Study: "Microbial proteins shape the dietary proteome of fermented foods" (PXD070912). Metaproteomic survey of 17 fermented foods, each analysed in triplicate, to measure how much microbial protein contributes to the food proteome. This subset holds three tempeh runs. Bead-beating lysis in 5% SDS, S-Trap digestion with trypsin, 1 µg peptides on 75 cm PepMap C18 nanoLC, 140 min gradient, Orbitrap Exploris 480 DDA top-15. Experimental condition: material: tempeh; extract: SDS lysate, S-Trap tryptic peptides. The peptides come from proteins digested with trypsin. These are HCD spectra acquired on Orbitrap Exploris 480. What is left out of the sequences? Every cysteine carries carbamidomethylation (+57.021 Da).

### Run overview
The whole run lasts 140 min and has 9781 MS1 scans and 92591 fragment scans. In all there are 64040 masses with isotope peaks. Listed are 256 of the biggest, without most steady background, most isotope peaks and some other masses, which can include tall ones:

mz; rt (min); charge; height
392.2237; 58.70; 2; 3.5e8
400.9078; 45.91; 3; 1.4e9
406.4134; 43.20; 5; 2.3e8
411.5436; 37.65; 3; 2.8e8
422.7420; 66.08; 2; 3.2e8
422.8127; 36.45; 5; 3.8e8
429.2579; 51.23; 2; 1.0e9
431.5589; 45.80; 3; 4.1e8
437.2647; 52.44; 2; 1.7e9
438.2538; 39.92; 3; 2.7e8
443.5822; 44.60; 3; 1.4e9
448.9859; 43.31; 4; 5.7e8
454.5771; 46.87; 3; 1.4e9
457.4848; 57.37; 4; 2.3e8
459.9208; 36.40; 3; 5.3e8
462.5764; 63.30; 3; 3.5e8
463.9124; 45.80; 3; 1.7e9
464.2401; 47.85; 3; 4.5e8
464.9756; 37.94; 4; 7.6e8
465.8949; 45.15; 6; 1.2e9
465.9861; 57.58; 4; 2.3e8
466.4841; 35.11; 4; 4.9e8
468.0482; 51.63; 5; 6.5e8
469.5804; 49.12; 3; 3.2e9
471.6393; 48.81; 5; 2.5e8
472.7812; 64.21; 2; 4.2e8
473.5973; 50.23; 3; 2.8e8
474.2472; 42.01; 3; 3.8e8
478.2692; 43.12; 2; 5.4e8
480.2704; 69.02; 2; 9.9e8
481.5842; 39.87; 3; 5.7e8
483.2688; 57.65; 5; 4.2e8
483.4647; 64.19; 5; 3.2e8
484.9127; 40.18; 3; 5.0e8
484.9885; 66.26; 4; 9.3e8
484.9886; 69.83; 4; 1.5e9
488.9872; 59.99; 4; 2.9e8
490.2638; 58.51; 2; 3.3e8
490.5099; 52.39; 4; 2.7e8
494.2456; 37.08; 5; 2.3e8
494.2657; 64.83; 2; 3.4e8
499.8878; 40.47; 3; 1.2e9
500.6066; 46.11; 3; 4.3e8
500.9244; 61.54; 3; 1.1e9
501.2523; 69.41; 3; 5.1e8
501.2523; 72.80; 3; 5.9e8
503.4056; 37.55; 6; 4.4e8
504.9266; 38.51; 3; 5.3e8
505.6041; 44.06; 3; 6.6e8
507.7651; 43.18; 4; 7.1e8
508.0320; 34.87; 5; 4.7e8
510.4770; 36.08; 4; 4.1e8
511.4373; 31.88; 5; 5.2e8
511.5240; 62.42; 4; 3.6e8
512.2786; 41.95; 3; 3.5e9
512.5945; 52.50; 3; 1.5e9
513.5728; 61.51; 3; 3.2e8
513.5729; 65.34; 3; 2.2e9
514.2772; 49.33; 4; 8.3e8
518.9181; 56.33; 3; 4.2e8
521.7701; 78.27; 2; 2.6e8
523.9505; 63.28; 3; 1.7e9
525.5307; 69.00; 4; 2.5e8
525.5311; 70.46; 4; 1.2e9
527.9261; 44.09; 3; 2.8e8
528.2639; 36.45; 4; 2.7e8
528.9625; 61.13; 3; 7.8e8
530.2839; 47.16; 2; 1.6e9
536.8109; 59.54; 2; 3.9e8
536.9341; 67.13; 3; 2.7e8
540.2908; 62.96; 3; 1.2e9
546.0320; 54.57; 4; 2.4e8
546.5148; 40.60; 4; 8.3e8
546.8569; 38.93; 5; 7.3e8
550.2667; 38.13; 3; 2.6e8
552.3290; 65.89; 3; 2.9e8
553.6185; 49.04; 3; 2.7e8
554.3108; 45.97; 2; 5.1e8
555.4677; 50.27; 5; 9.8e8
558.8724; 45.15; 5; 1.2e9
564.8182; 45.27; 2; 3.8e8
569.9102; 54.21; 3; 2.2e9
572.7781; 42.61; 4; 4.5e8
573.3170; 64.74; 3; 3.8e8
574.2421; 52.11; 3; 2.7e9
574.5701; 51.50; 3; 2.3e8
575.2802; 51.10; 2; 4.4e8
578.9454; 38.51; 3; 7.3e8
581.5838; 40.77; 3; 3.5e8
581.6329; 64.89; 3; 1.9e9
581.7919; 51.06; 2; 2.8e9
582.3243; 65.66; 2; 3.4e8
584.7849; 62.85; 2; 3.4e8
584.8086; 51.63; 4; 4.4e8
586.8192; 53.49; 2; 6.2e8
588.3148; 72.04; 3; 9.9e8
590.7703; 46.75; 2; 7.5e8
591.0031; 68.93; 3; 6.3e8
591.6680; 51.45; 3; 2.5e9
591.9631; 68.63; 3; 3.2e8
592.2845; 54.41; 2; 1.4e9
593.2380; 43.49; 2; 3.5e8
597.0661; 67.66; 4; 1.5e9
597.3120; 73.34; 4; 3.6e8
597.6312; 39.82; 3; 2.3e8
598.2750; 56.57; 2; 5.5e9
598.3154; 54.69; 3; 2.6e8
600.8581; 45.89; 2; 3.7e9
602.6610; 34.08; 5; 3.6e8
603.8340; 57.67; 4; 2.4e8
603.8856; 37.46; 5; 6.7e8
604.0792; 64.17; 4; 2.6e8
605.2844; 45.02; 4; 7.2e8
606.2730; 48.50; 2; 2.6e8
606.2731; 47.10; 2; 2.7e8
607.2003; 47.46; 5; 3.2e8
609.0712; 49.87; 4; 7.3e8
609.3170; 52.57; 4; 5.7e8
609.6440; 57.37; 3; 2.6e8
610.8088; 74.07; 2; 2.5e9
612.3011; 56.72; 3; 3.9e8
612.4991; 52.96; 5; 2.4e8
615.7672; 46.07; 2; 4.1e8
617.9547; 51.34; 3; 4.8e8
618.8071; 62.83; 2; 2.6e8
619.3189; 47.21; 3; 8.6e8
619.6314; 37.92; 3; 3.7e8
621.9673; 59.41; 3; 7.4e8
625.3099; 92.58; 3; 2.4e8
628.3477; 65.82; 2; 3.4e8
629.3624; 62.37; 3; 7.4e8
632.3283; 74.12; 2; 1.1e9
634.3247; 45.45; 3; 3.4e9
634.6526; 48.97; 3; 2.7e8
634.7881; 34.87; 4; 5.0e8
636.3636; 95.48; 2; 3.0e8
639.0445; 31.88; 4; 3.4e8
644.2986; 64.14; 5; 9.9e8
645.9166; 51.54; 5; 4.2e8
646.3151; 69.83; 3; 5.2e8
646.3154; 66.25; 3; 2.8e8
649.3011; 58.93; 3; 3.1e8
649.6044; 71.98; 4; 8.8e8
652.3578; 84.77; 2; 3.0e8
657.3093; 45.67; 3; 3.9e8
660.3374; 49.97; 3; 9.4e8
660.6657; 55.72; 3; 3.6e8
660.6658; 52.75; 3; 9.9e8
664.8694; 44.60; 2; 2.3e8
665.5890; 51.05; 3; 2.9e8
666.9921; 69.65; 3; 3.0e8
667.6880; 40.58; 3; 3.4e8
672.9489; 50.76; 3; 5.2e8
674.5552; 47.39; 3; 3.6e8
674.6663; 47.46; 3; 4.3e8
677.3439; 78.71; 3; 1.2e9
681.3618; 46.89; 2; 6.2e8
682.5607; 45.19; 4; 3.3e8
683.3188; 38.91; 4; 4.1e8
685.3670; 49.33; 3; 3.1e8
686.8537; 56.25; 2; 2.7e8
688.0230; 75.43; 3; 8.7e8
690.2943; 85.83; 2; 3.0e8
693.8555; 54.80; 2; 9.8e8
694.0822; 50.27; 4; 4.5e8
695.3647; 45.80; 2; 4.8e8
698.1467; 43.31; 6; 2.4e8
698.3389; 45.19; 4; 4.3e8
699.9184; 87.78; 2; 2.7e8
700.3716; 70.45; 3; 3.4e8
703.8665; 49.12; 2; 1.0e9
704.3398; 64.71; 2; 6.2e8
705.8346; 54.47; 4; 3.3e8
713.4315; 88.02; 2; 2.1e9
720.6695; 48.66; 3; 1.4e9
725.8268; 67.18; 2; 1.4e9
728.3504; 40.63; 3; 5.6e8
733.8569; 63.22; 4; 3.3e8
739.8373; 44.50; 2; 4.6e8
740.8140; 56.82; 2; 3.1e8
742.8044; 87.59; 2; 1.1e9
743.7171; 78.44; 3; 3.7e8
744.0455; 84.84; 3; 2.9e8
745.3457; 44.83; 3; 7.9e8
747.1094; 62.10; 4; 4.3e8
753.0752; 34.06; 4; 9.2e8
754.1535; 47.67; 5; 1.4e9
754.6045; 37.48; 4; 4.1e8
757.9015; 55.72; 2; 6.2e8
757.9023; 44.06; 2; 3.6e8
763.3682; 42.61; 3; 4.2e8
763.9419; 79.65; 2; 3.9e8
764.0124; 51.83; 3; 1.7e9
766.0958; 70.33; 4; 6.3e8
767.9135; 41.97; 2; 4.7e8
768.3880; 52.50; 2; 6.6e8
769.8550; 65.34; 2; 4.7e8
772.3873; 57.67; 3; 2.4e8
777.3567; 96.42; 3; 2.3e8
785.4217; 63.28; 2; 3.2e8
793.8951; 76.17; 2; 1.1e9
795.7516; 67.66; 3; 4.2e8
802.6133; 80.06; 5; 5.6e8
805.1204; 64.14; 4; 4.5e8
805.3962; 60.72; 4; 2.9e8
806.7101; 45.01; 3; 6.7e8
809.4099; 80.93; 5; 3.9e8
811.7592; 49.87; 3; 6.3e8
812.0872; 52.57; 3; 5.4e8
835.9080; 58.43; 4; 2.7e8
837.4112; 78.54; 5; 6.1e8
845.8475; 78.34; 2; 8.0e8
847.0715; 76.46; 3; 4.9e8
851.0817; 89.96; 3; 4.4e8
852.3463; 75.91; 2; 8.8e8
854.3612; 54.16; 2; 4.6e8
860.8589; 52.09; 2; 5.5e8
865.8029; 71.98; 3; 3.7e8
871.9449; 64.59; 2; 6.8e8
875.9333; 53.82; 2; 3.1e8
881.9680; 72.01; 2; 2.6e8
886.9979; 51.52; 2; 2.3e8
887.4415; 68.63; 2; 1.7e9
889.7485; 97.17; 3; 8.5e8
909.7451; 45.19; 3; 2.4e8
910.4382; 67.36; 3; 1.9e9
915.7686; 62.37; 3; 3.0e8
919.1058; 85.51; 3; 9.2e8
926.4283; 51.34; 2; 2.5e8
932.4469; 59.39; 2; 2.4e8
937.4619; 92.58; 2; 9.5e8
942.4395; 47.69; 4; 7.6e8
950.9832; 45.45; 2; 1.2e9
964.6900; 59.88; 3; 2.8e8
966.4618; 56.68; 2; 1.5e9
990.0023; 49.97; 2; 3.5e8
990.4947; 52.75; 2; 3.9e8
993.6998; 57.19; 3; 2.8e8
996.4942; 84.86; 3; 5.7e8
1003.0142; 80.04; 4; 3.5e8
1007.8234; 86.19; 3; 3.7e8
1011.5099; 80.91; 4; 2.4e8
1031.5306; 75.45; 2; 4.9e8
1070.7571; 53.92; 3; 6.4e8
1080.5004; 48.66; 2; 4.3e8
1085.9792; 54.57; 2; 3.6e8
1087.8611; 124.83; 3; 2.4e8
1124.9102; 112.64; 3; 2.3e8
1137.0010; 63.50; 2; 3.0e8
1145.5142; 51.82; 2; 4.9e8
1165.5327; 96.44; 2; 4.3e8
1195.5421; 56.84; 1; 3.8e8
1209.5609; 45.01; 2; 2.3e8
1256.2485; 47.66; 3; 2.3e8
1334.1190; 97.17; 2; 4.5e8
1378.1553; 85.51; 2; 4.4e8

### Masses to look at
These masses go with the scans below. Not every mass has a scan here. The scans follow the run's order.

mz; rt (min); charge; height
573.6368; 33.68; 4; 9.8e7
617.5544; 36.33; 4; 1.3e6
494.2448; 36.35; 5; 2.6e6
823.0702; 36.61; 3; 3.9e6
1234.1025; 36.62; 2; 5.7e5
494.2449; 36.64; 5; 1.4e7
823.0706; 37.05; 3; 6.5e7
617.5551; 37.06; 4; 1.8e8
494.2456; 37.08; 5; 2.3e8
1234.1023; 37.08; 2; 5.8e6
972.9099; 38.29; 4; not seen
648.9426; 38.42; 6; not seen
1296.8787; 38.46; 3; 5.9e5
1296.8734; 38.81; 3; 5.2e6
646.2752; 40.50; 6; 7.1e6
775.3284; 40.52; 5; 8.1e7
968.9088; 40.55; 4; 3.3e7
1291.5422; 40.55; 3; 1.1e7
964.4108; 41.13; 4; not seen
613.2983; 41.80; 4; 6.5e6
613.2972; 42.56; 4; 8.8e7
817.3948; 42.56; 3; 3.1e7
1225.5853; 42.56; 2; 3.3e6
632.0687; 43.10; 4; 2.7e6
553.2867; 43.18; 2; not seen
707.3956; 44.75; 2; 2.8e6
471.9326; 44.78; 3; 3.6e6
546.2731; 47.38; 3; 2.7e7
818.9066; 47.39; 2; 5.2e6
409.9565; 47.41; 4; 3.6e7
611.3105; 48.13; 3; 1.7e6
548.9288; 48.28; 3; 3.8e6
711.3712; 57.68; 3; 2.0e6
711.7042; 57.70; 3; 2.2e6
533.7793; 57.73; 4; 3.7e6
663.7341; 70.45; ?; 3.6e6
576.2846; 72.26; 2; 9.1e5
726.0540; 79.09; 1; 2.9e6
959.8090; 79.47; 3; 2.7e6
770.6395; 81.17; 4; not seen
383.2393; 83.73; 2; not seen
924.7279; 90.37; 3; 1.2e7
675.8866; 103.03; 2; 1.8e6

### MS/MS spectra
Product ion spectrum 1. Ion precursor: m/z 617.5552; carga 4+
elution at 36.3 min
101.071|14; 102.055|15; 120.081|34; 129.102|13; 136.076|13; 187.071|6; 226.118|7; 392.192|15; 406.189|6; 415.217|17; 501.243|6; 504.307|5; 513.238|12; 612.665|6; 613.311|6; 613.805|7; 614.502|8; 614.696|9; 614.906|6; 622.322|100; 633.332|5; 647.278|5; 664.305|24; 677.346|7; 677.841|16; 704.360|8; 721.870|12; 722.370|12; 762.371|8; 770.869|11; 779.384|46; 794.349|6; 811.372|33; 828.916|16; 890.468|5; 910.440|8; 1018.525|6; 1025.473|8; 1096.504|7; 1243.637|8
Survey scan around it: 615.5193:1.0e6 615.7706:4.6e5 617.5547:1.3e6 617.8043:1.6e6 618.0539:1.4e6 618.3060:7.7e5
Interpreted peaks: 622.322 y11^2; 779.384 y14^2; 120.081 imm. F; 811.372 b6; 664.305 b5; 415.217 y11^3; 677.841 y12-NH3^2; 828.916 y15^2; 102.055 imm. E; 101.071 a1; 136.076 imm. Y; 722.370 y13^2 iso1; 513.238 b8^2; 721.870 y13^2; 770.869 y14-NH3^2; 762.371 y7; 1243.637 y11; 910.440 b7; 1025.473 b8; 613.805 y11-NH3^2; 677.346 y12-H2O^2; 1096.504 b9; 226.118 internal-QP; 501.243 b4; 1018.525 y9; 187.071 internal-DA; 794.349 b6-NH3; 406.189 b6^2; 890.468 y8; 633.332 y6; 647.278 b5-NH3
ID: QRESYFVDAQPQQKEEGSKGR
Probability correct: 0.99

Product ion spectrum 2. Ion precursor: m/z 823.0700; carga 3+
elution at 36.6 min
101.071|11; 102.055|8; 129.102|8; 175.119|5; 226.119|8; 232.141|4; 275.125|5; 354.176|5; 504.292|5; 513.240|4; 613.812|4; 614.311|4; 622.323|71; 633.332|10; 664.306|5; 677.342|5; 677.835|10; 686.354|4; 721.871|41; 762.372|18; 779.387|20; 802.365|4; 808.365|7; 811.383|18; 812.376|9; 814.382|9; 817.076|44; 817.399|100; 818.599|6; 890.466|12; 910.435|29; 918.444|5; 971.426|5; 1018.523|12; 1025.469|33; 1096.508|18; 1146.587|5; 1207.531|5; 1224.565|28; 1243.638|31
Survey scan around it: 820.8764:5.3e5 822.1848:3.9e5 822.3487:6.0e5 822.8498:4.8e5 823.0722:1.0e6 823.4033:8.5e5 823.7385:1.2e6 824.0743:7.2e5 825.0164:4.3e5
Same neutral mass as scan 1, in a different charge state and at about the same time. The peaks in common include that scan's y6, y7, y8, y9, y11, y11^2, y13^2 and y14^2.
Interpreted peaks: 817.399 precursor-NH3^3; 622.323 y11^2; 721.871 y13^2; 1025.469 b8; 1243.638 y11; 910.435 b7; 1224.565 b10; 779.387 y14^2; 762.372 y7; 1096.508 b9; 890.466 y8; 1018.523 y9; 101.071 a1; 677.835 y12-NH3^2; 633.332 y6; 226.119 internal-QP; 102.055 imm. E; 175.119 y1; 354.176 internal-QPQ; 1207.531 b10-NH3; 504.292 y5; 677.342 y12-H2O^2; 664.306 b5; 1146.587 y10; 614.311 y11-NH3^2 iso1; 513.240 b8^2; 686.354 y12^2; 232.141 y2; 613.812 y11-NH3^2
ID: QRESYFVDAQPQQKEEGSKGR
Probability correct: 0.99

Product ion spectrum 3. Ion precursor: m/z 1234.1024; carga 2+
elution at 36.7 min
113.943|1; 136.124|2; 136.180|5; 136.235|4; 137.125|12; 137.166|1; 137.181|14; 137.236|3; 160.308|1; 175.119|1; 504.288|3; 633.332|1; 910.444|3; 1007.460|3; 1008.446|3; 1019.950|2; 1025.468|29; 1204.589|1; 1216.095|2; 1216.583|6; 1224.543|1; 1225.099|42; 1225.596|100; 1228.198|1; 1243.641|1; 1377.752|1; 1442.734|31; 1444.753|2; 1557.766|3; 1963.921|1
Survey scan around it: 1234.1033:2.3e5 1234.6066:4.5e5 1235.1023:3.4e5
Same neutral mass as scan 1, at another charge and at about the same time. Recurring here: that scan's b7, b8, y6 and y11.
Interpreted peaks: 1225.596 precursor-NH3^2; 1225.099 precursor-H2O^2; 1442.734 y13; 1025.468 b8; 1007.460 b8-H2O; 1008.446 b8-NH3; 1557.766 y14; 910.444 b7; 504.288 y5; 1243.641 y11; 633.332 y6; 175.119 y1; 1963.921 b16
ID: QRESYFVDAQPQQKEEGSKGR
Probability correct: 0.90

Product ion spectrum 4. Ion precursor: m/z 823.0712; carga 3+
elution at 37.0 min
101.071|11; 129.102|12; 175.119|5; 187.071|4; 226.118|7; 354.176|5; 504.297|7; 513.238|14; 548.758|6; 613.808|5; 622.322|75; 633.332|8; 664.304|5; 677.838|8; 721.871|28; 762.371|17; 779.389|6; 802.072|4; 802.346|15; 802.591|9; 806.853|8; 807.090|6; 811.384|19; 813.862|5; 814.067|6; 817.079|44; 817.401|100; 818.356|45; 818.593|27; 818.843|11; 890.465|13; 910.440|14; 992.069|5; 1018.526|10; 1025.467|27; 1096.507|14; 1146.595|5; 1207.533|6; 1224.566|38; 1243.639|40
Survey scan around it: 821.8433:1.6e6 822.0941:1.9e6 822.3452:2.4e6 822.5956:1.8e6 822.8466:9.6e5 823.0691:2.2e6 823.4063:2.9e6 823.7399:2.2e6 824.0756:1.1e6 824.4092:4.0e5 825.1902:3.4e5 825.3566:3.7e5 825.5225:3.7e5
Same neutral mass as scan 1, in a different charge state. Recurring here: scan 1's y6, y7, y8, y9, y11, y11^2, y13^2 and y14^2.
Interpreted peaks: 817.401 precursor-NH3^3; 622.322 y11^2; 1243.639 y11; 1224.566 b10; 721.871 y13^2; 1025.467 b8; 811.384 b6; 762.371 y7; 513.238 b8^2; 910.440 b7; 1096.507 b9; 890.465 y8; 101.071 a1; 1018.526 y9; 633.332 y6; 677.838 y12-NH3^2; 504.297 y5; 226.118 internal-QP; 548.758 b9^2; 1207.533 b10-NH3; 779.389 y14^2; 613.808 y11-NH3^2; 664.304 b5; 1146.595 y10; 354.176 internal-QPQ; 175.119 y1; 187.071 internal-DA
ID: QRESYFVDAQPQQKEEGSKGR
Probability correct: 0.99

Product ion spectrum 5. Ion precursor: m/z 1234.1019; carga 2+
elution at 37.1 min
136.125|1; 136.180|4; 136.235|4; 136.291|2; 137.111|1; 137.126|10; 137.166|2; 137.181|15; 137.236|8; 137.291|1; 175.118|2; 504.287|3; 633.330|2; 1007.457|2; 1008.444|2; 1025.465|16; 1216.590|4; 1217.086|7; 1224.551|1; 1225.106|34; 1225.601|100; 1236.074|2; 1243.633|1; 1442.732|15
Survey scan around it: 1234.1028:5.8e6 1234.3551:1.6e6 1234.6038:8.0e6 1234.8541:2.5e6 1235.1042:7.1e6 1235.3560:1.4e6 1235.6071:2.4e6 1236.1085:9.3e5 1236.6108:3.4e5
The same precursor as scan 3 and at about the same time. The peaks in common include that scan's b8, y1, y5, y6, y11 and y13.
Interpreted peaks: 1025.465 b8; 1442.732 y13; 504.287 y5; 1008.444 b8-NH3; 633.330 y6; 175.118 y1; 1007.457 b8-H2O; 1224.551 b10; 1243.633 y11
ID: QRESYFVDAQPQQKEEGSKGR
Probability correct: 0.90

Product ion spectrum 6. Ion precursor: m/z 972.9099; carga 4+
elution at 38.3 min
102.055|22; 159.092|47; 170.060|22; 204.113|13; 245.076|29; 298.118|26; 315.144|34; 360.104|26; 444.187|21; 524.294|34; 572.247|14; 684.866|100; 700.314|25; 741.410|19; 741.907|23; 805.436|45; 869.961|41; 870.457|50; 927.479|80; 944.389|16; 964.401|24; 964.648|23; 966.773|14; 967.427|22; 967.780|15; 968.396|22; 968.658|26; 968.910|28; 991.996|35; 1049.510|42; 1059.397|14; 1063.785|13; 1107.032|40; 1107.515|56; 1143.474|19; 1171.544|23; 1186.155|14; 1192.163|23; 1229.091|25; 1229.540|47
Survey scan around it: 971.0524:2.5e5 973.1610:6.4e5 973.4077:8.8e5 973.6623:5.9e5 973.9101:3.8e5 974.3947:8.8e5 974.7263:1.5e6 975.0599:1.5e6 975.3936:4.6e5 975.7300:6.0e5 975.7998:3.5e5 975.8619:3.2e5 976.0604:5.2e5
Interpreted peaks: 684.866 y12^2; 927.479 y16^2; 870.457 y15^2 iso1; 159.092 imm. W; 805.436 y14^2; 1049.510 y18^2; 869.961 y15^2; 1107.032 y19^2; 991.996 y17^2; 315.144 b2; 524.294 y9^2; 245.076 internal-DE; 968.910 precursor-NH3^4 iso1; 360.104 internal-DED; 298.118 b2-NH3; 968.658 precursor-NH3^4; 700.314 b5; 741.907 y13^2 iso1; 1192.163 y30^3; 1171.544 y20^2; 102.055 imm. E; 968.396 precursor-H2O^4; 444.187 b3; 741.410 y13^2; 944.389 b7; 1059.397 b8; 572.247 b4; 1063.785 y27^3
ID: WQEQQDEDEDEDEDDEDEQIPSHP[Oxidation]PRRPSHGK
Probability correct: 0.20
Lower-ranked matches: WQEQQDEDEDEDEDDEDEQIPSHPP[Oxidation]RRPSHGK, 0.20; WQEQQDEDEDEDEDDEDEQIPSHPPRRP[Oxidation]SHGK, 0.20; WQEQQDEDEDEDEDDEDEQIPSHPPRRPSH[Oxidation]GK, 0.10

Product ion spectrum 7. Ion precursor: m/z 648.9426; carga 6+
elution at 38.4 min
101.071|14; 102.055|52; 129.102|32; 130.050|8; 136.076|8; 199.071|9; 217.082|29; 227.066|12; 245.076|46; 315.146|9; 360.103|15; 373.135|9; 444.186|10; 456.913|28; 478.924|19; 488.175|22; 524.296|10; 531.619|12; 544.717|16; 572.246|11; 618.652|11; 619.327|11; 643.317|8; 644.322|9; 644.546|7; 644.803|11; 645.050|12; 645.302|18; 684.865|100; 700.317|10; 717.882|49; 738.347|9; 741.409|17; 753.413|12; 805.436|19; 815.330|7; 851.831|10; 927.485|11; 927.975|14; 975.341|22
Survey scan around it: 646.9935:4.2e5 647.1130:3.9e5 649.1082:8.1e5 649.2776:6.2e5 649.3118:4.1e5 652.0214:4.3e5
Interpreted peaks: 684.865 y12^2; 102.055 imm. E; 129.102 y1-H2O; 456.913 y12^3; 805.436 y14^2; 741.409 y13^2; 360.103 internal-DED; 101.071 imm. Q; 927.485 y16^2; 618.652 y16^3; 572.246 b4; 700.317 b5; 444.186 b3; 524.296 y9^2; 738.347 y19^3; 373.135 internal-QDE; 315.146 b2; 815.330 b6
ID: WQEQQDEDEDEDEDDEDEQIPSHP[Oxidation]PRRPSHGK
Probability correct: 0.10
Lower-ranked matches: WQEQQDEDEDEDEDDEDEQIPSHPP[Oxidation]RRPSHGK, 0.10; WQEQQDEDEDEDEDDEDEQIPSHPPRRP[Oxidation]SHGK, 0.10; WQEQQDEDEDEDEDDEDEQIPSHPPRRPSH[Oxidation]GK, 0.05

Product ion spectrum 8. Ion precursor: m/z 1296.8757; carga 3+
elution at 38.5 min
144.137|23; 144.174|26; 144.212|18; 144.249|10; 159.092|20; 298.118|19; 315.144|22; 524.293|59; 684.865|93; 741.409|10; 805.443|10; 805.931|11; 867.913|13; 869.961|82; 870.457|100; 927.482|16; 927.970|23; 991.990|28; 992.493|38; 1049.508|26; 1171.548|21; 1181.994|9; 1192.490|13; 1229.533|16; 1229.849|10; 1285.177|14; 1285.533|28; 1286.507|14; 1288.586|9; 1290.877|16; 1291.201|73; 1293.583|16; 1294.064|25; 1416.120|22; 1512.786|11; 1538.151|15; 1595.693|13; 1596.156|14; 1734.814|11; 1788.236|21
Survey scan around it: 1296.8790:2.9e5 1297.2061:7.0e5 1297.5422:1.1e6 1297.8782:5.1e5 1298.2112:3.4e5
Interpreted peaks: -
ID: no peptide assigned

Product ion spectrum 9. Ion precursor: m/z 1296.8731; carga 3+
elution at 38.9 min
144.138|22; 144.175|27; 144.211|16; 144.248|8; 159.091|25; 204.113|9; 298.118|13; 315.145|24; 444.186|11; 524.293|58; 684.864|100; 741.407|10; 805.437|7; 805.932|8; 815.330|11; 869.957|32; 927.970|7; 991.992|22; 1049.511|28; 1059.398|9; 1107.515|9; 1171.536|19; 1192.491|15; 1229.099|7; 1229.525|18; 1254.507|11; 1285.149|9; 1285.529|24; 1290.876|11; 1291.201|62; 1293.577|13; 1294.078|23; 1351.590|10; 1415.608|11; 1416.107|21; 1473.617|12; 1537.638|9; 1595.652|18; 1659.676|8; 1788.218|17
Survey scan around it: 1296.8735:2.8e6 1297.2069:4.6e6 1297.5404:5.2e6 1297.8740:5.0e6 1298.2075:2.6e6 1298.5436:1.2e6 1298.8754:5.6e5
Interpreted peaks: 684.864 y12^2; 1291.201 precursor-NH3^3; 524.293 y9^2; 869.957 y15^2; 1049.511 y18^2; 159.091 imm. W; 315.145 b2; 1294.078 y22^2 iso1; 991.992 y17^2; 1416.107 y24^2 iso1; 1171.536 y20^2; 298.118 b2-NH3; 1293.577 y22^2; 444.186 b3; 1290.876 precursor-H2O^3; 1415.608 y24^2; 815.330 b6; 741.407 y13^2; 1537.638 y26^2; 1059.398 b8; 805.932 y14^2 iso1; 805.437 y14^2
ID: WQEQQDEDEDEDEDDEDEQIPSHP[Oxidation]PRRPSHGK
Probability correct: 0.10
Lower-ranked matches: WQEQQDEDEDEDEDDEDEQIPSHPP[Oxidation]RRPSHGK, 0.10; WQEQQDEDEDEDEDDEDEQIPSHPPRRP[Oxidation]SHGK, 0.10; WQEQQDEDEDEDEDDEDEQIPSHPPRRPSH[Oxidation]GK, 0.05

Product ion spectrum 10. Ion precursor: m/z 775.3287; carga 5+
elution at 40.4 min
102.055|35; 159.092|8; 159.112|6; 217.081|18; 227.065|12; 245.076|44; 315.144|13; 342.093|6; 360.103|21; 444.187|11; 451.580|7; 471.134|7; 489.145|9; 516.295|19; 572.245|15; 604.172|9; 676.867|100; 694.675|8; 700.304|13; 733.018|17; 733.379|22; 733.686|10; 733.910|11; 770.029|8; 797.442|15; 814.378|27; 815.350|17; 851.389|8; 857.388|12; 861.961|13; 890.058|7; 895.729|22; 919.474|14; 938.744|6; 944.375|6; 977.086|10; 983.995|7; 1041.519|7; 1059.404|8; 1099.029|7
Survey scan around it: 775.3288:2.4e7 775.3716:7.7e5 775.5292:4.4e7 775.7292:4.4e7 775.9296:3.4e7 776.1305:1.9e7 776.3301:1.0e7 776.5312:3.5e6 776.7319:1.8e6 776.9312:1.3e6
Interpreted peaks: 676.867 y12^2; 245.076 internal-DE; 102.055 imm. E; 814.378 y21^3; 895.729 y23^3; 360.103 internal-DED; 516.295 y9^2; 217.081 internal-DE-CO; 733.018 y19^3; 797.442 y14^2; 572.245 b4; 919.474 y16^2; 315.144 b2; 700.304 b5; 861.961 y15^2; 227.065 internal-DE-H2O; 857.388 y22^3; 444.187 b3; 977.086 y25^3; 489.145 internal-DEDE; 159.092 imm. W; 694.675 y18^3; 1059.404 b8; 1099.029 y19^2; 983.995 y17^2; 451.580 y12^3; 938.744 y24^3; 944.375 b7; 342.093 internal-DED-H2O
ID: WQEQQDEDEDEDEDDEDEQIPSHPPRRPSHGK
Probability correct: 0.99

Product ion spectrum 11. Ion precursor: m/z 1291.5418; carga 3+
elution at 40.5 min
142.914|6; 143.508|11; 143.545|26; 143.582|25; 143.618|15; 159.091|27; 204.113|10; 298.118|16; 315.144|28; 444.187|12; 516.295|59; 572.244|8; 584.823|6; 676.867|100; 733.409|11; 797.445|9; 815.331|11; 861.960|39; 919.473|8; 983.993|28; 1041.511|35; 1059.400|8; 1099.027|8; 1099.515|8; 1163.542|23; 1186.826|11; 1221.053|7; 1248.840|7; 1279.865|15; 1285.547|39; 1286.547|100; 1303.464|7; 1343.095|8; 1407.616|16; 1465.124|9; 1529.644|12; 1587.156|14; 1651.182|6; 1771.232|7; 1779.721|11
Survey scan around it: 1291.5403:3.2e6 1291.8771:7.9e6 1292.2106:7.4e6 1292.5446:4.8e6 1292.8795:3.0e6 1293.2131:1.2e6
Same neutral mass as scan 10, at another charge and at about the same time. Recurring here: scan 10's b8, y9^2, y12^2, y14^2, y15^2, y16^2, y17^2 and y19^2.
Interpreted peaks: 676.867 y12^2; 516.295 y9^2; 861.960 y15^2; 1285.547 precursor-H2O^3; 1041.511 y18^2; 983.993 y17^2; 315.144 b2; 159.091 imm. W; 1163.542 y20^2; 298.118 b2-NH3; 1407.616 y24^2; 1587.156 y27^2; 1529.644 y26^2; 444.187 b3; 733.409 y13^2; 815.331 b6; 1186.826 y30^3; 1465.124 y25^2; 797.445 y14^2; 572.244 b4; 1059.400 b8; 1343.095 y23^2; 919.473 y16^2; 1099.027 y19^2; 1771.232 y30-NH3^2; 1221.053 y21^2; 1303.464 b10; 1651.182 y28^2; 584.823 y10^2
ID: WQEQQDEDEDEDEDDEDEQIPSHPPRRPSHGK
Probability correct: 0.99

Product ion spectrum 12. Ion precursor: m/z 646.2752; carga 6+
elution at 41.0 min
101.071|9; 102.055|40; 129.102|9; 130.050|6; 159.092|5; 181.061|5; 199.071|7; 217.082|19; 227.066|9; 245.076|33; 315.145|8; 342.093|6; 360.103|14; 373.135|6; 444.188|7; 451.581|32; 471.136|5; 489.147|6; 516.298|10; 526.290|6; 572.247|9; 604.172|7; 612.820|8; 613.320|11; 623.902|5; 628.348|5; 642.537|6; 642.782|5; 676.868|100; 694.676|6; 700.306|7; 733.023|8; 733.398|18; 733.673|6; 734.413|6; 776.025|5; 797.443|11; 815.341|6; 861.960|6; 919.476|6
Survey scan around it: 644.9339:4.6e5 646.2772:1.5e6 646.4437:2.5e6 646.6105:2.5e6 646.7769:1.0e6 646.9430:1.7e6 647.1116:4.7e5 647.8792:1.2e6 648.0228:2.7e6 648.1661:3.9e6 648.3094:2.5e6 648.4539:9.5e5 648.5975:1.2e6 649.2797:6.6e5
The same neutral mass as scan 10, in a different charge state. The peaks in common include that scan's y9^2, y12^2, y12^3, y14^2, y15^2, y16^2, y18^3 and y19^3.
Interpreted peaks: 676.868 y12^2; 102.055 imm. E; 245.076 internal-DE; 451.581 y12^3; 217.082 internal-DE-CO; 360.103 internal-DED; 797.443 y14^2; 613.320 y16^3; 516.298 y9^2; 101.071 imm. Q; 572.247 b4; 227.066 internal-DE-H2O; 129.102 y1-H2O; 733.023 y19^3; 315.145 b2; 444.188 b3; 700.306 b5; 919.476 y16^2; 815.341 b6; 861.960 y15^2; 489.147 internal-DEDE; 342.093 internal-DED-H2O; 373.135 internal-QDE; 694.676 y18^3; 776.025 y20^3; 159.092 imm. W; 628.348 y11^2
ID: WQEQQDEDEDEDEDDEDEQIPSHPPRRPSHGK
Probability correct: 0.90

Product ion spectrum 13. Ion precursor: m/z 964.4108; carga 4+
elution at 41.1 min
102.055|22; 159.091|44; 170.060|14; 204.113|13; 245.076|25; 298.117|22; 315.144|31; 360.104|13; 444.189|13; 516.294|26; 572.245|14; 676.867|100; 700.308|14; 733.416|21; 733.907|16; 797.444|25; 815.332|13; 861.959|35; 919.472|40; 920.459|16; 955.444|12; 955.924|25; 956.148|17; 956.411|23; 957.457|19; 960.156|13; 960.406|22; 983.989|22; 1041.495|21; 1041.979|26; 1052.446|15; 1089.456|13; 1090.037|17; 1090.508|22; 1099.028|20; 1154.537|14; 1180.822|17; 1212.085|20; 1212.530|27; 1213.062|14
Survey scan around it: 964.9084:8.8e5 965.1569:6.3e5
Interpreted peaks: -
ID: unassigned

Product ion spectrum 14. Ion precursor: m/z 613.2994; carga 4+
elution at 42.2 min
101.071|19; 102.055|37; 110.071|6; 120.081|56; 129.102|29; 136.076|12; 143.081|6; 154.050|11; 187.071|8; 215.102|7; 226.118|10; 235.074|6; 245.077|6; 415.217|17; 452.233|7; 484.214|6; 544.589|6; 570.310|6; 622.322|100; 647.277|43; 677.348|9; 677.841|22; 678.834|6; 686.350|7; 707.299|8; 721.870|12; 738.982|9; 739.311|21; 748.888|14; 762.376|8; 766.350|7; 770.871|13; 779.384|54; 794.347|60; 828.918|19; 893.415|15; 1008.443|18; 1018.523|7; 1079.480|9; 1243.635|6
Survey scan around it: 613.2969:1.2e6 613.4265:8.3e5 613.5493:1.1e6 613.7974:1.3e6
Relative to scan 2, the neutral mass is about 17.02 Da lighter. Shared peaks include that scan's y7, y9, y11, y11^2, y12^2, y13^2 and y14^2. Shifted by that mass: that scan's b5 to 647.277, b7 to 893.415, b8 to 1008.443, b9 to 1079.480.
Interpreted peaks: 622.322 y11^2; 794.347 b6; 120.081 imm. F; 779.384 y14^2; 647.277 b5; 102.055 imm. E; 677.841 y12-NH3^2; 101.071 imm. Q; 828.918 y15^2; 1008.443 b8; 415.217 y11^3; 893.415 b7; 770.871 y14-NH3^2; 721.870 y13^2; 136.076 imm. Y; 226.118 internal-QP; 677.348 y12-H2O^2; 1079.480 b9; 762.376 y7; 187.071 internal-DA; 766.350 a6; 215.102 internal-VD; 1018.523 y9; 686.350 y12^2; 484.214 b4; 1243.635 y11
ID: [Gln->pyro-Glu]-QRESYFVDAQPQQKEEGSKGR
Probability correct: 0.90

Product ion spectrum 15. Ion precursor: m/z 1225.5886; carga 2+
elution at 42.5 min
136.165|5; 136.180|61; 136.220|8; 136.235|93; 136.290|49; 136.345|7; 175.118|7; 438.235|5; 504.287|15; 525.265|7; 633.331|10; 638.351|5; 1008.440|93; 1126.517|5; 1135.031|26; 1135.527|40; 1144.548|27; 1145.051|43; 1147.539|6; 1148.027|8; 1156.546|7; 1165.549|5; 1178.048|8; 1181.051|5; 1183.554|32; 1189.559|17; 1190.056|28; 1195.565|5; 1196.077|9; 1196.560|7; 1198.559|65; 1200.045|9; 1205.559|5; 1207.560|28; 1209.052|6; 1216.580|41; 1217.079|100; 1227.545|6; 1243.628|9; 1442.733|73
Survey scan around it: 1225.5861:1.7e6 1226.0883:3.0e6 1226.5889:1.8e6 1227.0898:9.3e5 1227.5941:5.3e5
Against scan 2, this peptide measures about 17.03 Da lighter. The peaks in common include scan 2's y1, y5, y6 and y11. Moved by the same mass: that scan's b8 to 1008.440.
Interpreted peaks: 1217.079 precursor-NH3^2; 1008.440 b8; 1442.733 y13; 1216.580 precursor-H2O^2; 504.287 y5; 633.331 y6; 1243.628 y11; 175.118 y1
ID: [Gln->pyro-Glu]-QRESYFVDAQPQQKEEGSKGR
Probability correct: 0.90

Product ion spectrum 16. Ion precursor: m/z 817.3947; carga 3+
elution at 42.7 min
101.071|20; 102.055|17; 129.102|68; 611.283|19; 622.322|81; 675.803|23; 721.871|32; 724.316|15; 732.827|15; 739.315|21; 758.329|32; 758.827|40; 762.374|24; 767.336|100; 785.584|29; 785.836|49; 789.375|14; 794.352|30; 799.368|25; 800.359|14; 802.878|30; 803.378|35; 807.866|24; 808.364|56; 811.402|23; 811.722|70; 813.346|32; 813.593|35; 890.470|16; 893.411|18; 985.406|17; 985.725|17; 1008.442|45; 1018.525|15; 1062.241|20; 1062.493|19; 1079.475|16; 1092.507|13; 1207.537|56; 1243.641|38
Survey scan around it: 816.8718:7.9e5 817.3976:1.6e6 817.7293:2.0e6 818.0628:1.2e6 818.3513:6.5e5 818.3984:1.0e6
Same neutral mass as scan 14, at another charge. Recurring here: scan 14's b7, b8, b9, y7, y9, y11, y11^2 and y13^2.
Interpreted peaks: 622.322 y11^2; 811.722 precursor-NH3^3; 1207.537 b10; 1008.442 b8; 1243.641 y11; 721.871 y13^2; 794.352 b6; 762.374 y7; 101.071 imm. Q; 893.411 b7; 102.055 imm. E; 890.470 y8; 1079.475 b9; 1018.525 y9
ID: [Gln->pyro-Glu]-QRESYFVDAQPQQKEEGSKGR
Probability correct: 0.90

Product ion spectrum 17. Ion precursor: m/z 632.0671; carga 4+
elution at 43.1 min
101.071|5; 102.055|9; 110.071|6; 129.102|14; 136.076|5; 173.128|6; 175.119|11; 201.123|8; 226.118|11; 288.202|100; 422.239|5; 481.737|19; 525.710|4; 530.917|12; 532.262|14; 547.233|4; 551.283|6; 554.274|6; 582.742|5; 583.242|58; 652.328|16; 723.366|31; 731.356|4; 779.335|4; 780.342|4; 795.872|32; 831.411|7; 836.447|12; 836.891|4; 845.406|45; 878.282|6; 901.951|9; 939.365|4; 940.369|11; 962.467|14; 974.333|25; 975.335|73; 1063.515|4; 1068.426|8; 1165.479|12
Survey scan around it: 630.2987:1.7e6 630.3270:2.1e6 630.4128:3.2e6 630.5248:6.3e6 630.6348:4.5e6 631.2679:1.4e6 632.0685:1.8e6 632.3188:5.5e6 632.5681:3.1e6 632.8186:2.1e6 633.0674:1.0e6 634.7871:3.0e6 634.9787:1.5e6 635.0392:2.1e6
Interpreted peaks: 845.406 b14^2; 795.872 b13^2; 723.366 y6; 652.328 y5; 129.102 b2^2; 836.447 y7; 530.917 b13^3; 102.055 imm. E; 901.951 b15^2; 551.283 y4; 110.071 imm. H; 554.274 b9^2; 101.071 imm. Q; 422.239 y3; 731.356 b12^2; 836.891 b14-NH3^2
ID: KKDEEDKPHPQEEVIATEFQK
Probability correct: 0.90

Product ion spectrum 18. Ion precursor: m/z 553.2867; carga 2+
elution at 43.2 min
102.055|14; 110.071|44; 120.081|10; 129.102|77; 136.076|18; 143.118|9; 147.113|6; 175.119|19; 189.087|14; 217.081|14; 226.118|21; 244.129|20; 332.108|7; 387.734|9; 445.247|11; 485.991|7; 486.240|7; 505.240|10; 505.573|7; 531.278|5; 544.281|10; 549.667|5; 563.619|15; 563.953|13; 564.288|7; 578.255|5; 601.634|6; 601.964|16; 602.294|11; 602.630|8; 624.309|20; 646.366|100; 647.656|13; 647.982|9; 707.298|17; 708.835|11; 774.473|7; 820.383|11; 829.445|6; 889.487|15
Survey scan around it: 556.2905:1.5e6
Interpreted peaks: 646.366 y5; 175.119 y1; 889.487 y7; 189.087 a2; 102.055 imm. E; 217.081 b2; 445.247 y7^2; 120.081 imm. F; 544.281 precursor-H2O^2; 387.734 y6^2; 332.108 b3
ID: SEDKPFNLR
Probability correct: 0.98

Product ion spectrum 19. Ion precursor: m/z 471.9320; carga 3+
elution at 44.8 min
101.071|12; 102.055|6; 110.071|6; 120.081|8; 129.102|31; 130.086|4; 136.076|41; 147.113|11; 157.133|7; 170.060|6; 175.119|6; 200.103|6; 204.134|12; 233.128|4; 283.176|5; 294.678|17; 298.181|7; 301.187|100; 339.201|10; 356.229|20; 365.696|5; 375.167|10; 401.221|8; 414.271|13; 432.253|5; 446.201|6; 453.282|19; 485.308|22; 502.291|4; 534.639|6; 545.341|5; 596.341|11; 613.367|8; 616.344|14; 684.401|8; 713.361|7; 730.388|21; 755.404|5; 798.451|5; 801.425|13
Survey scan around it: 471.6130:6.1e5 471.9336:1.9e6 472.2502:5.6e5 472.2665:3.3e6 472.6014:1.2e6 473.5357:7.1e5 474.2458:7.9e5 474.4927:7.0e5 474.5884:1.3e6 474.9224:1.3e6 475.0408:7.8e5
Interpreted peaks: 301.187 y3; 136.076 imm. Y; 129.102 y1-H2O; 485.308 y5; 730.388 b6; 356.229 b3; 453.282 b4; 616.344 b5; 414.271 y4; 801.425 b7; 101.071 imm. Q; 204.134 y2; 147.113 y1; 596.341 y6-NH3; 339.201 b3-NH3; 375.167 internal-NPY; 613.367 y6; 684.401 y7; 713.361 b6-NH3; 446.201 internal-PYNA; 200.103 internal-AQ; 365.696 b6^2; 798.451 y8; 283.176 y3-H2O; 130.086 y1-NH3
ID: KLNPYNAQALPGK
Probability correct: 0.99

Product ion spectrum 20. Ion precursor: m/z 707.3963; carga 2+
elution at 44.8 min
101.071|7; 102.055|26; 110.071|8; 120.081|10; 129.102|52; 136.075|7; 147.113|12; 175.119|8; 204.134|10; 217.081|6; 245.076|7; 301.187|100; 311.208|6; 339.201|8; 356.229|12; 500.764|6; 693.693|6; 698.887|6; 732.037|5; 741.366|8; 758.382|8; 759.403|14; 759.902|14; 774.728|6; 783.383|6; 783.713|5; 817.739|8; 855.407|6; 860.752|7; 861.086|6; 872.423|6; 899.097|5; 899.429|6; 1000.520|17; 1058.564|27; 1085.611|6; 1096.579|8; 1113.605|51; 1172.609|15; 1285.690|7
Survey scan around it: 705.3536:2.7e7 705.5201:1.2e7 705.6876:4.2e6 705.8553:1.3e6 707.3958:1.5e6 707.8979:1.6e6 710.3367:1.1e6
Same neutral mass as scan 19, at another charge and at about the same time. Shared peaks include that scan's b3, y1, y2 and y3.
Interpreted peaks: 301.187 y3; 129.102 y1-H2O; 1113.605 b10; 1058.564 y10; 1000.520 b9; 1172.609 y11; 147.113 y1; 356.229 b3; 204.134 y2; 1096.579 b10-NH3; 339.201 b3-NH3; 136.075 imm. Y; 101.071 imm. Q; 1285.690 y12; 1085.611 a10; 698.887 precursor-NH3^2; 500.764 b9^2
ID: KLNPYNAQALPGK
Probability correct: 0.99

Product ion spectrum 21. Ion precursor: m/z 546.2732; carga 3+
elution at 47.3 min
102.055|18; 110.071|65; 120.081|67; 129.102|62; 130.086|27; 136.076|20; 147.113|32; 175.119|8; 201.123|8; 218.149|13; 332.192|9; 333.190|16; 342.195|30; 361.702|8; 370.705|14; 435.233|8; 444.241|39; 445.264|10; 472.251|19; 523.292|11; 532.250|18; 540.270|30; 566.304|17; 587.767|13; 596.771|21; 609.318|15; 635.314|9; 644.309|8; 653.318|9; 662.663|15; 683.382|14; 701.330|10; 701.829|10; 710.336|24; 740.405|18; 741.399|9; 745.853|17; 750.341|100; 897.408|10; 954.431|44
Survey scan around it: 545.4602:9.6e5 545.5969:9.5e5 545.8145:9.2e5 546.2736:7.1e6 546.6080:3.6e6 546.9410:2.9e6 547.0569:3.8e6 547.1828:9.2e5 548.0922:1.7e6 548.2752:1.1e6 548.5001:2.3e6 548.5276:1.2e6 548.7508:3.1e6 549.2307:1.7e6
Interpreted peaks: 750.341 b6; 120.081 imm. F; 110.071 imm. H; 129.102 y1-H2O; 954.431 b8; 444.241 y8^2; 147.113 y1; 540.270 precursor-H2O^3; 342.195 y6^2; 130.086 y1-NH3; 710.336 b12^2; 596.771 b10^2; 136.076 imm. Y; 472.251 b4; 740.405 y7; 745.853 b13^2; 333.190 y6-H2O^2; 683.382 y6; 370.705 y7^2; 587.767 b10-H2O^2; 218.149 y2; 701.829 b12-NH3^2; 897.408 b7; 701.330 b12-H2O^2; 635.314 b5; 332.192 y3; 653.318 b11^2; 644.309 b11-H2O^2; 435.233 y8-H2O^2; 361.702 y7-H2O^2; 201.123 y2-NH3
ID: LRSDYDFGHTLNAK
Probability correct: 0.99

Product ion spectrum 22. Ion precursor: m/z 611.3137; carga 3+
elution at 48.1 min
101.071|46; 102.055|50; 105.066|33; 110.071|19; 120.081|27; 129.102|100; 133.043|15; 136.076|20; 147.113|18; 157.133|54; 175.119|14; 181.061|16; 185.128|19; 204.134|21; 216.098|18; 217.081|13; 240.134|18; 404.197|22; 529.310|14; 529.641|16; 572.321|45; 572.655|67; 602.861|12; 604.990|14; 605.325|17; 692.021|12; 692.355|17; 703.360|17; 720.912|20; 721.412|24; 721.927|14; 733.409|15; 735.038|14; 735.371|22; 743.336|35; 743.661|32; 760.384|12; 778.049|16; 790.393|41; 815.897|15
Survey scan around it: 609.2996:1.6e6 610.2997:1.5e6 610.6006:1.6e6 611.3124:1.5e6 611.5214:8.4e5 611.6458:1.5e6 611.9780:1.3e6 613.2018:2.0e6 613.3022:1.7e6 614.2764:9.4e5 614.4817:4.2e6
Interpreted peaks: 129.102 y1-H2O; 157.133 a2; 102.055 imm. E; 101.071 imm. Q; 790.393 y7; 204.134 y2; 185.128 b2; 147.113 y1; 703.360 y6; 815.897 y14-NH3^2
ID: ALQKIMDNQSEQLEGK
Probability correct: 0.90

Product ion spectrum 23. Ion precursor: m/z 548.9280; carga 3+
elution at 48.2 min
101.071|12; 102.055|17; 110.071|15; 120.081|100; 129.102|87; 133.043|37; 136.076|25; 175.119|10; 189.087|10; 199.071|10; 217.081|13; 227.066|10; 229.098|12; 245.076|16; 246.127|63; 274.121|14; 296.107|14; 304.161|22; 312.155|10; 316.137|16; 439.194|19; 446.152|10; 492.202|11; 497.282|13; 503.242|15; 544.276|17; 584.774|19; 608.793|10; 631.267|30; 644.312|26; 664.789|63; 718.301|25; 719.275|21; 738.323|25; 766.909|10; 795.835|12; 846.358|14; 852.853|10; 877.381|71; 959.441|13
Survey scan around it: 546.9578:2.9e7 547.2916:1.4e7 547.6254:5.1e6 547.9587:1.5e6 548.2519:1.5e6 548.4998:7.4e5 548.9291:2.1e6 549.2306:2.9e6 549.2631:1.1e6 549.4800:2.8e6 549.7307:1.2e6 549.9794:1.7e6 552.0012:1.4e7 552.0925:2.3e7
Interpreted peaks: 631.267 y5; 644.312 y11^2; 718.301 y6; 304.161 y2; 102.055 a1; 544.276 y9^2; 245.076 b2; 316.137 y5^2; 846.358 y7; 217.081 a2; 959.441 y8; 101.071 imm. Q; 175.119 y1; 227.066 b2-H2O; 608.793 y10^2
ID: EDIAEKLQSPDDER
Probability correct: 0.99

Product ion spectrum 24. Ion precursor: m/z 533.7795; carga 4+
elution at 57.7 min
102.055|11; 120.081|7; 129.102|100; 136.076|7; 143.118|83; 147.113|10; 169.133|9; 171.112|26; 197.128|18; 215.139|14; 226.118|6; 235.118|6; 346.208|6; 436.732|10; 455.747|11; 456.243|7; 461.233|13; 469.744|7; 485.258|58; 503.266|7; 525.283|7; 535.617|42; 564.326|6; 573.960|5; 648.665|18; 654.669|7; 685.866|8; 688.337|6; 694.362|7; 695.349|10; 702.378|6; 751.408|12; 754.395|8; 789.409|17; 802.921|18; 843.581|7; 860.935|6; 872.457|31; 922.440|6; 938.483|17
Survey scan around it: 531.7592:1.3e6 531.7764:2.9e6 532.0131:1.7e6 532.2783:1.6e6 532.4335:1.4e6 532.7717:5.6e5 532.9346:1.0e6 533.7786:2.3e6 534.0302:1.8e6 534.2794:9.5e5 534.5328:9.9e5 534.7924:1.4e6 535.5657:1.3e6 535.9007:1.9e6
Interpreted peaks: 129.102 y1-H2O; 143.118 a2; 535.617 y15^3; 171.112 b2; 802.921 y15^2; 789.409 y8; 461.233 y4; 102.055 imm. E; 147.113 y1; 754.395 y14^2; 685.866 y13^2; 503.266 y14^3; 654.669 y18^3; 702.378 y7; 346.208 y3; 688.337 internal-PHNEPL; 564.326 y11^2; 573.960 y16^3
ID: GLEIDPHNEPLKSGLADAQK
Probability correct: 0.99

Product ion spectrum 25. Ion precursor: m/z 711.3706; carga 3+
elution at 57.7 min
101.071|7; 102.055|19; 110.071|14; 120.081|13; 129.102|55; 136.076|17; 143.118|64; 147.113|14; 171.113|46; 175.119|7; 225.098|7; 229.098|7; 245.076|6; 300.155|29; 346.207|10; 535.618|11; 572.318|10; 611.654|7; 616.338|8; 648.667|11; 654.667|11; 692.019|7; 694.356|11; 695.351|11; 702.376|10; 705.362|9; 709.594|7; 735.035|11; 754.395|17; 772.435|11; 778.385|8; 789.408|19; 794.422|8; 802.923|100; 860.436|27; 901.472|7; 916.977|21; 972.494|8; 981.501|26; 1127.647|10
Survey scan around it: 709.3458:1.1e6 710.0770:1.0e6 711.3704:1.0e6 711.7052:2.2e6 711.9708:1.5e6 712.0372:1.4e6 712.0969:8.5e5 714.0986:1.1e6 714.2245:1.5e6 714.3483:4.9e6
Same neutral mass as scan 24, at another charge and at about the same time. The peaks in common include scan 24's b2, y1, y3, y7, y8, y14^2, y15^2 and y18^3.
Interpreted peaks: 802.923 y15^2; 143.118 a2; 129.102 y1-H2O; 171.113 b2; 300.155 b3; 860.436 y16^2; 981.501 y18^2; 916.977 y17^2; 102.055 imm. E; 789.408 y8; 754.395 y14^2; 110.071 imm. H; 147.113 y1; 654.667 y18^3; 346.207 y3; 1127.647 y11; 702.376 y7; 705.362 precursor-H2O^3; 972.494 y18-H2O^2; 611.654 y17^3; 101.071 imm. Q
ID: GLEIDPHNEPLKSGLADAQK
Probability correct: 0.99

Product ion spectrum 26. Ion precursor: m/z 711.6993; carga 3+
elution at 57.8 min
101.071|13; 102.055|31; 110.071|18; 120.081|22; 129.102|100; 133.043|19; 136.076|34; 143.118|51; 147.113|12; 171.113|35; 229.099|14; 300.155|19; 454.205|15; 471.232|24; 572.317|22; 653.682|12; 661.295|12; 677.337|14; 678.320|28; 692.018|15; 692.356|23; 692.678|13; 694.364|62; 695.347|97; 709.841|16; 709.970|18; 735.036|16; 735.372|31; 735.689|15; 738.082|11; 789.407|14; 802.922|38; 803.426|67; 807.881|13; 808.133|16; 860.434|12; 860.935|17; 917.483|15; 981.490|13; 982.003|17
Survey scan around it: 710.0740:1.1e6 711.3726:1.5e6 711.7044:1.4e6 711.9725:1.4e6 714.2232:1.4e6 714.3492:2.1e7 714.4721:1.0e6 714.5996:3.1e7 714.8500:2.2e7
Compared with scan 25, the neutral mass is about 0.99 Da heavier. Recurring here: that scan's b2, b3, y1 and y8. Shifted by that mass, divided by the ion's charge: that scan's y15^2 to 803.426, y16^2 to 860.935, y17^2 to 917.483, y18^2 to 982.003.
Interpreted peaks: 129.102 y1-H2O; 803.426 y15^2; 143.118 a2; 171.113 b2; 102.055 imm. E; 300.155 b3; 110.071 imm. H; 982.003 y18^2; 860.935 y16^2; 917.483 y17^2; 789.407 y8; 101.071 imm. Q; 147.113 y1
ID: GLEIDPHN[Deamidated]EPLKSGLADAQK
Probability correct: 0.75

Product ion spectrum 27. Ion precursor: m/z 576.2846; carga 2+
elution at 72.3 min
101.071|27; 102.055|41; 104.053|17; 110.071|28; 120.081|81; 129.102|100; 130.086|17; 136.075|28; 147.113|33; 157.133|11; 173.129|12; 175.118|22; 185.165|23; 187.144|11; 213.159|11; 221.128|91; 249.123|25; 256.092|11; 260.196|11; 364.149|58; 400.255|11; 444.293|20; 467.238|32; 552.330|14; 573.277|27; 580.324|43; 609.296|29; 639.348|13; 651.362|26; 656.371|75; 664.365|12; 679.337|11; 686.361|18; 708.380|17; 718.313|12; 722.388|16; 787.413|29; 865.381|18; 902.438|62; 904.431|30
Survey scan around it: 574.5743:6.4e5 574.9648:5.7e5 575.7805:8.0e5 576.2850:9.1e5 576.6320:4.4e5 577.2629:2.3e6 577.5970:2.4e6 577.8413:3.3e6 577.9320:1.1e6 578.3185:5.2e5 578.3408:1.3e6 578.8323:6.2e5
Interpreted peaks: 221.128 a2; 120.081 imm. F; 656.371 y6; 902.438 y8; 364.149 b3; 787.413 y7; 249.123 b2; 185.165 internal-VI-CO; 175.118 y1; 444.293 y4; 104.053 imm. M; 639.348 y6-NH3; 213.159 internal-VI
ID: TFDMPDGVIR as its M+1 isotope
Probability correct: 0.99

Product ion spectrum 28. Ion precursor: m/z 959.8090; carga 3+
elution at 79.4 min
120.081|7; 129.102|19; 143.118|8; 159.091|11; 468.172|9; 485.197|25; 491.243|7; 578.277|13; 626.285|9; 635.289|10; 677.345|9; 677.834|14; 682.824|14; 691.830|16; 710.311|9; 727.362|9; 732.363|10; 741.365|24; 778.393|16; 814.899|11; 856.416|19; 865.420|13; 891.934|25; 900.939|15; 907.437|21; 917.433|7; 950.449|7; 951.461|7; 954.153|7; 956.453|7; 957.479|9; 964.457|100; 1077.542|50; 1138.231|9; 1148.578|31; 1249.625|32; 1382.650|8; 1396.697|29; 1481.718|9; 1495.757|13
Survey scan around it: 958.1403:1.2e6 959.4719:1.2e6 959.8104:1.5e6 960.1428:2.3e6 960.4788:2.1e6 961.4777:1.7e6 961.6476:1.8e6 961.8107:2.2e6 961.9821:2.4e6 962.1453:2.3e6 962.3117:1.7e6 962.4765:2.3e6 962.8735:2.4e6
Interpreted peaks: 964.457 y10; 1077.542 y11; 1249.625 y13; 1148.578 y12; 1396.697 y14; 891.934 b18-H2O^2; 485.197 b5; 741.365 b15^2; 907.437 y9; 856.416 b17-H2O^2; 129.102 y1-H2O; 691.830 b14^2; 778.393 y8; 900.939 b18^2; 682.824 b14-H2O^2; 578.277 y6; 865.420 b17^2; 1495.757 y15; 814.899 b16^2; 732.363 b15-H2O^2; 635.289 b13^2; 710.311 b7; 626.285 b13-H2O^2; 677.345 y7; 1481.718 b15; 468.172 b5-NH3; 957.479 b19^2; 1382.650 b14; 120.081 imm. F; 491.243 y5
ID: PSEGNPQKEGTGSIVFTAIGETVSSAGEK
Probability correct: 0.99

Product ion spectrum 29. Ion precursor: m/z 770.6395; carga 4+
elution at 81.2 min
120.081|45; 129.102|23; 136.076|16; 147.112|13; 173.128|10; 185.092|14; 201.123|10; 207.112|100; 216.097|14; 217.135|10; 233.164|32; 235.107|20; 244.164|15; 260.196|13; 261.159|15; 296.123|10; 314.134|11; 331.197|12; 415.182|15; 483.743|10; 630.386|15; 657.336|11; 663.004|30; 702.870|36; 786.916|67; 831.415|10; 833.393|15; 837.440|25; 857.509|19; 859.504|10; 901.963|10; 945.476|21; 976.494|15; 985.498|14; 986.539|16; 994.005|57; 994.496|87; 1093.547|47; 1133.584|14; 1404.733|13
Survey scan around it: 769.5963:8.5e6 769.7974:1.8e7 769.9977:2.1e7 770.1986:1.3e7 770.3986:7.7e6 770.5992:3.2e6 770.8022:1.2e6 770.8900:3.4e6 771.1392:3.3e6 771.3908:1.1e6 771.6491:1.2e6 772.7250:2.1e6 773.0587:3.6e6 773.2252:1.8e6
Interpreted peaks: 786.916 y13^2; 994.005 y17^2; 1093.547 b9; 120.081 imm. F; 702.870 y11^2; 233.164 a2; 663.004 y17^3; 837.440 y14^2; 129.102 y1-H2O; 945.476 y16^2; 136.076 imm. Y; 261.159 b2; 415.182 internal-PSET; 185.092 internal-PS; 985.498 y17-NH3^2; 147.112 y1; 260.196 y2; 1404.733 y11; 314.134 internal-PSE; 901.963 y15^2; 831.415 b7; 296.123 internal-PSE-H2O; 483.743 y7^2
ID: IFFANHTYVPSETPAPLVEYREEELK
Probability correct: 0.90

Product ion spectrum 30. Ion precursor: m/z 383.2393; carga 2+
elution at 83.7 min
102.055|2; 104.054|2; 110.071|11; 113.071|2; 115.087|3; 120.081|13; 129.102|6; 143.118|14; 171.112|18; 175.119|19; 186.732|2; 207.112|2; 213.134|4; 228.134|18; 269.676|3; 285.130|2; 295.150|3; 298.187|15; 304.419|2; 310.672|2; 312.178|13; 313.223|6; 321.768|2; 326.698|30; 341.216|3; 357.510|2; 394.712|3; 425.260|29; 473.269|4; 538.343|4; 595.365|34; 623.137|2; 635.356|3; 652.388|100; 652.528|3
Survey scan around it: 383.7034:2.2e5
Interpreted peaks: 652.388 y6; 595.365 y5; 326.698 y6^2; 425.260 y3; 175.119 y1; 171.112 b2; 228.134 b3; 298.187 y5^2; 143.118 a2; 312.178 y2; 110.071 imm. H; 313.223 a4; 538.343 y4; 295.150 y2-NH3; 269.676 y4^2; 341.216 b4; 635.356 y6-NH3
ID: LGGLLHR
Probability correct: 0.99

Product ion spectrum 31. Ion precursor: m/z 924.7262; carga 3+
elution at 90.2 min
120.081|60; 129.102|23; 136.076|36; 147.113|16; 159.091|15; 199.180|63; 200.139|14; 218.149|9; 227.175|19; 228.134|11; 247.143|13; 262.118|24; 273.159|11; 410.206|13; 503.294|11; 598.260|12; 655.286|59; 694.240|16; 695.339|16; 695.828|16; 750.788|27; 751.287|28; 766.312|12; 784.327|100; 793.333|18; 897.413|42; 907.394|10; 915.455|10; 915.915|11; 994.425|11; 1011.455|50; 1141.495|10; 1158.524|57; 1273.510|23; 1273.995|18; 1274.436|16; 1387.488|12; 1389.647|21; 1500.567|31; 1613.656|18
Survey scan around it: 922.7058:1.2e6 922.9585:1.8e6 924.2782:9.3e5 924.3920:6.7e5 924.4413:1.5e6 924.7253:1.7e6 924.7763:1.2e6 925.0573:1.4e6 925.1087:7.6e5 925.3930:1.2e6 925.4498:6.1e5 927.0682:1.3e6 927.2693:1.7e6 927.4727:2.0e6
Interpreted peaks: -
ID: no confident match

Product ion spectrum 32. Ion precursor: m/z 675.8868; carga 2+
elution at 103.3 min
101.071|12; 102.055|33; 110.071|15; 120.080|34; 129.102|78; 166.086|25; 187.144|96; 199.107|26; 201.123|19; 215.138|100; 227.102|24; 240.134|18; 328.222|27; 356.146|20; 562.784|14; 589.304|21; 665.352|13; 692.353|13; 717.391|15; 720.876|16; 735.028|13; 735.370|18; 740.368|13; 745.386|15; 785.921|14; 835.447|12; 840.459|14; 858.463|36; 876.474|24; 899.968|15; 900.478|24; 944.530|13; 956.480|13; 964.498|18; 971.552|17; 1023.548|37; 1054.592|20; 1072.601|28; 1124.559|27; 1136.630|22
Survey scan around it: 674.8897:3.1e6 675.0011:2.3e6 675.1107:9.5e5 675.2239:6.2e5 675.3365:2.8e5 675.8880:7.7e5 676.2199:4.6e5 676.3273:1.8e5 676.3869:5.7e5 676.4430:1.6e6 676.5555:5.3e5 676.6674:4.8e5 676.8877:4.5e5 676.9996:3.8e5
Interpreted peaks: 215.138 b2; 187.144 a2; 1023.548 y9; 858.463 y8-H2O; 120.080 imm. F; 1072.601 b10; 328.222 b3; 166.086 y1; 876.474 y8; 1136.630 y10; 1054.592 b10-H2O; 201.123 internal-VT; 971.552 b9
ID: TLLFGDKPVTIF
Probability correct: 0.99

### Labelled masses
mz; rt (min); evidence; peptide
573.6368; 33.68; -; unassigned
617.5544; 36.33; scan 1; QRESYFVDAQPQQKEEGSKGR
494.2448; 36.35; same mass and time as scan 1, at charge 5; QRESYFVDAQPQQKEEGSKGR
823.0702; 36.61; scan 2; QRESYFVDAQPQQKEEGSKGR
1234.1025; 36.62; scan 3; QRESYFVDAQPQQKEEGSKGR
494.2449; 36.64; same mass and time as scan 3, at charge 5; QRESYFVDAQPQQKEEGSKGR
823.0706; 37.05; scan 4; QRESYFVDAQPQQKEEGSKGR
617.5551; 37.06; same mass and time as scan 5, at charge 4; QRESYFVDAQPQQKEEGSKGR
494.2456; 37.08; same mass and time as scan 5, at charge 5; QRESYFVDAQPQQKEEGSKGR
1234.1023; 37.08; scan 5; QRESYFVDAQPQQKEEGSKGR
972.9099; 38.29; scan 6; WQEQQDEDEDEDEDDEDEQIPSHP[Oxidation]PRRPSHGK (only a guess)
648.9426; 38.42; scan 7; WQEQQDEDEDEDEDDEDEQIPSHP[Oxidation]PRRPSHGK (only a guess)
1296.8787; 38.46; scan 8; unassigned
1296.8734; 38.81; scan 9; WQEQQDEDEDEDEDDEDEQIPSHP[Oxidation]PRRPSHGK (only a guess)
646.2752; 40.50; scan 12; WQEQQDEDEDEDEDDEDEQIPSHPPRRPSHGK
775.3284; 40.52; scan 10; WQEQQDEDEDEDEDDEDEQIPSHPPRRPSHGK
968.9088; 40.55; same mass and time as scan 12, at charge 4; WQEQQDEDEDEDEDDEDEQIPSHPPRRPSHGK
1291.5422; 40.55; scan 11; WQEQQDEDEDEDEDDEDEQIPSHPPRRPSHGK
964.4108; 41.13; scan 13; unassigned
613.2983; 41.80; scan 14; [Gln->pyro-Glu]-QRESYFVDAQPQQKEEGSKGR
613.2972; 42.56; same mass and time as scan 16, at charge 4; [Gln->pyro-Glu]-QRESYFVDAQPQQKEEGSKGR
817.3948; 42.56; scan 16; [Gln->pyro-Glu]-QRESYFVDAQPQQKEEGSKGR
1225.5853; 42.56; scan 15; [Gln->pyro-Glu]-QRESYFVDAQPQQKEEGSKGR
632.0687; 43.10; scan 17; KKDEEDKPHPQEEVIATEFQK
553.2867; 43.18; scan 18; SEDKPFNLR
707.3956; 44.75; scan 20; KLNPYNAQALPGK
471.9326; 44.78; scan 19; KLNPYNAQALPGK
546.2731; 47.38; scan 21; LRSDYDFGHTLNAK
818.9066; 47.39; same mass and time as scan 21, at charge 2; LRSDYDFGHTLNAK
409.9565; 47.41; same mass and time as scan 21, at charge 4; LRSDYDFGHTLNAK
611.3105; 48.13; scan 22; ALQKIMDNQSEQLEGK
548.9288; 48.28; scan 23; EDIAEKLQSPDDER
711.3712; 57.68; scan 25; GLEIDPHNEPLKSGLADAQK
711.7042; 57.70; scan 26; GLEIDPHN[Deamidated]EPLKSGLADAQK (uncertain)
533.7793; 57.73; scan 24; GLEIDPHNEPLKSGLADAQK
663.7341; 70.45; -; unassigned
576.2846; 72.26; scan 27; TFDMPDGVIR as its M+1 isotope
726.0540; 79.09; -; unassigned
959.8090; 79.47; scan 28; PSEGNPQKEGTGSIVFTAIGETVSSAGEK
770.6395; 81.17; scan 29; IFFANHTYVPSETPAPLVEYREEELK
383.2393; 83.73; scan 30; LGGLLHR
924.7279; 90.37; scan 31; unassigned
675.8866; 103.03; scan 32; TLLFGDKPVTIF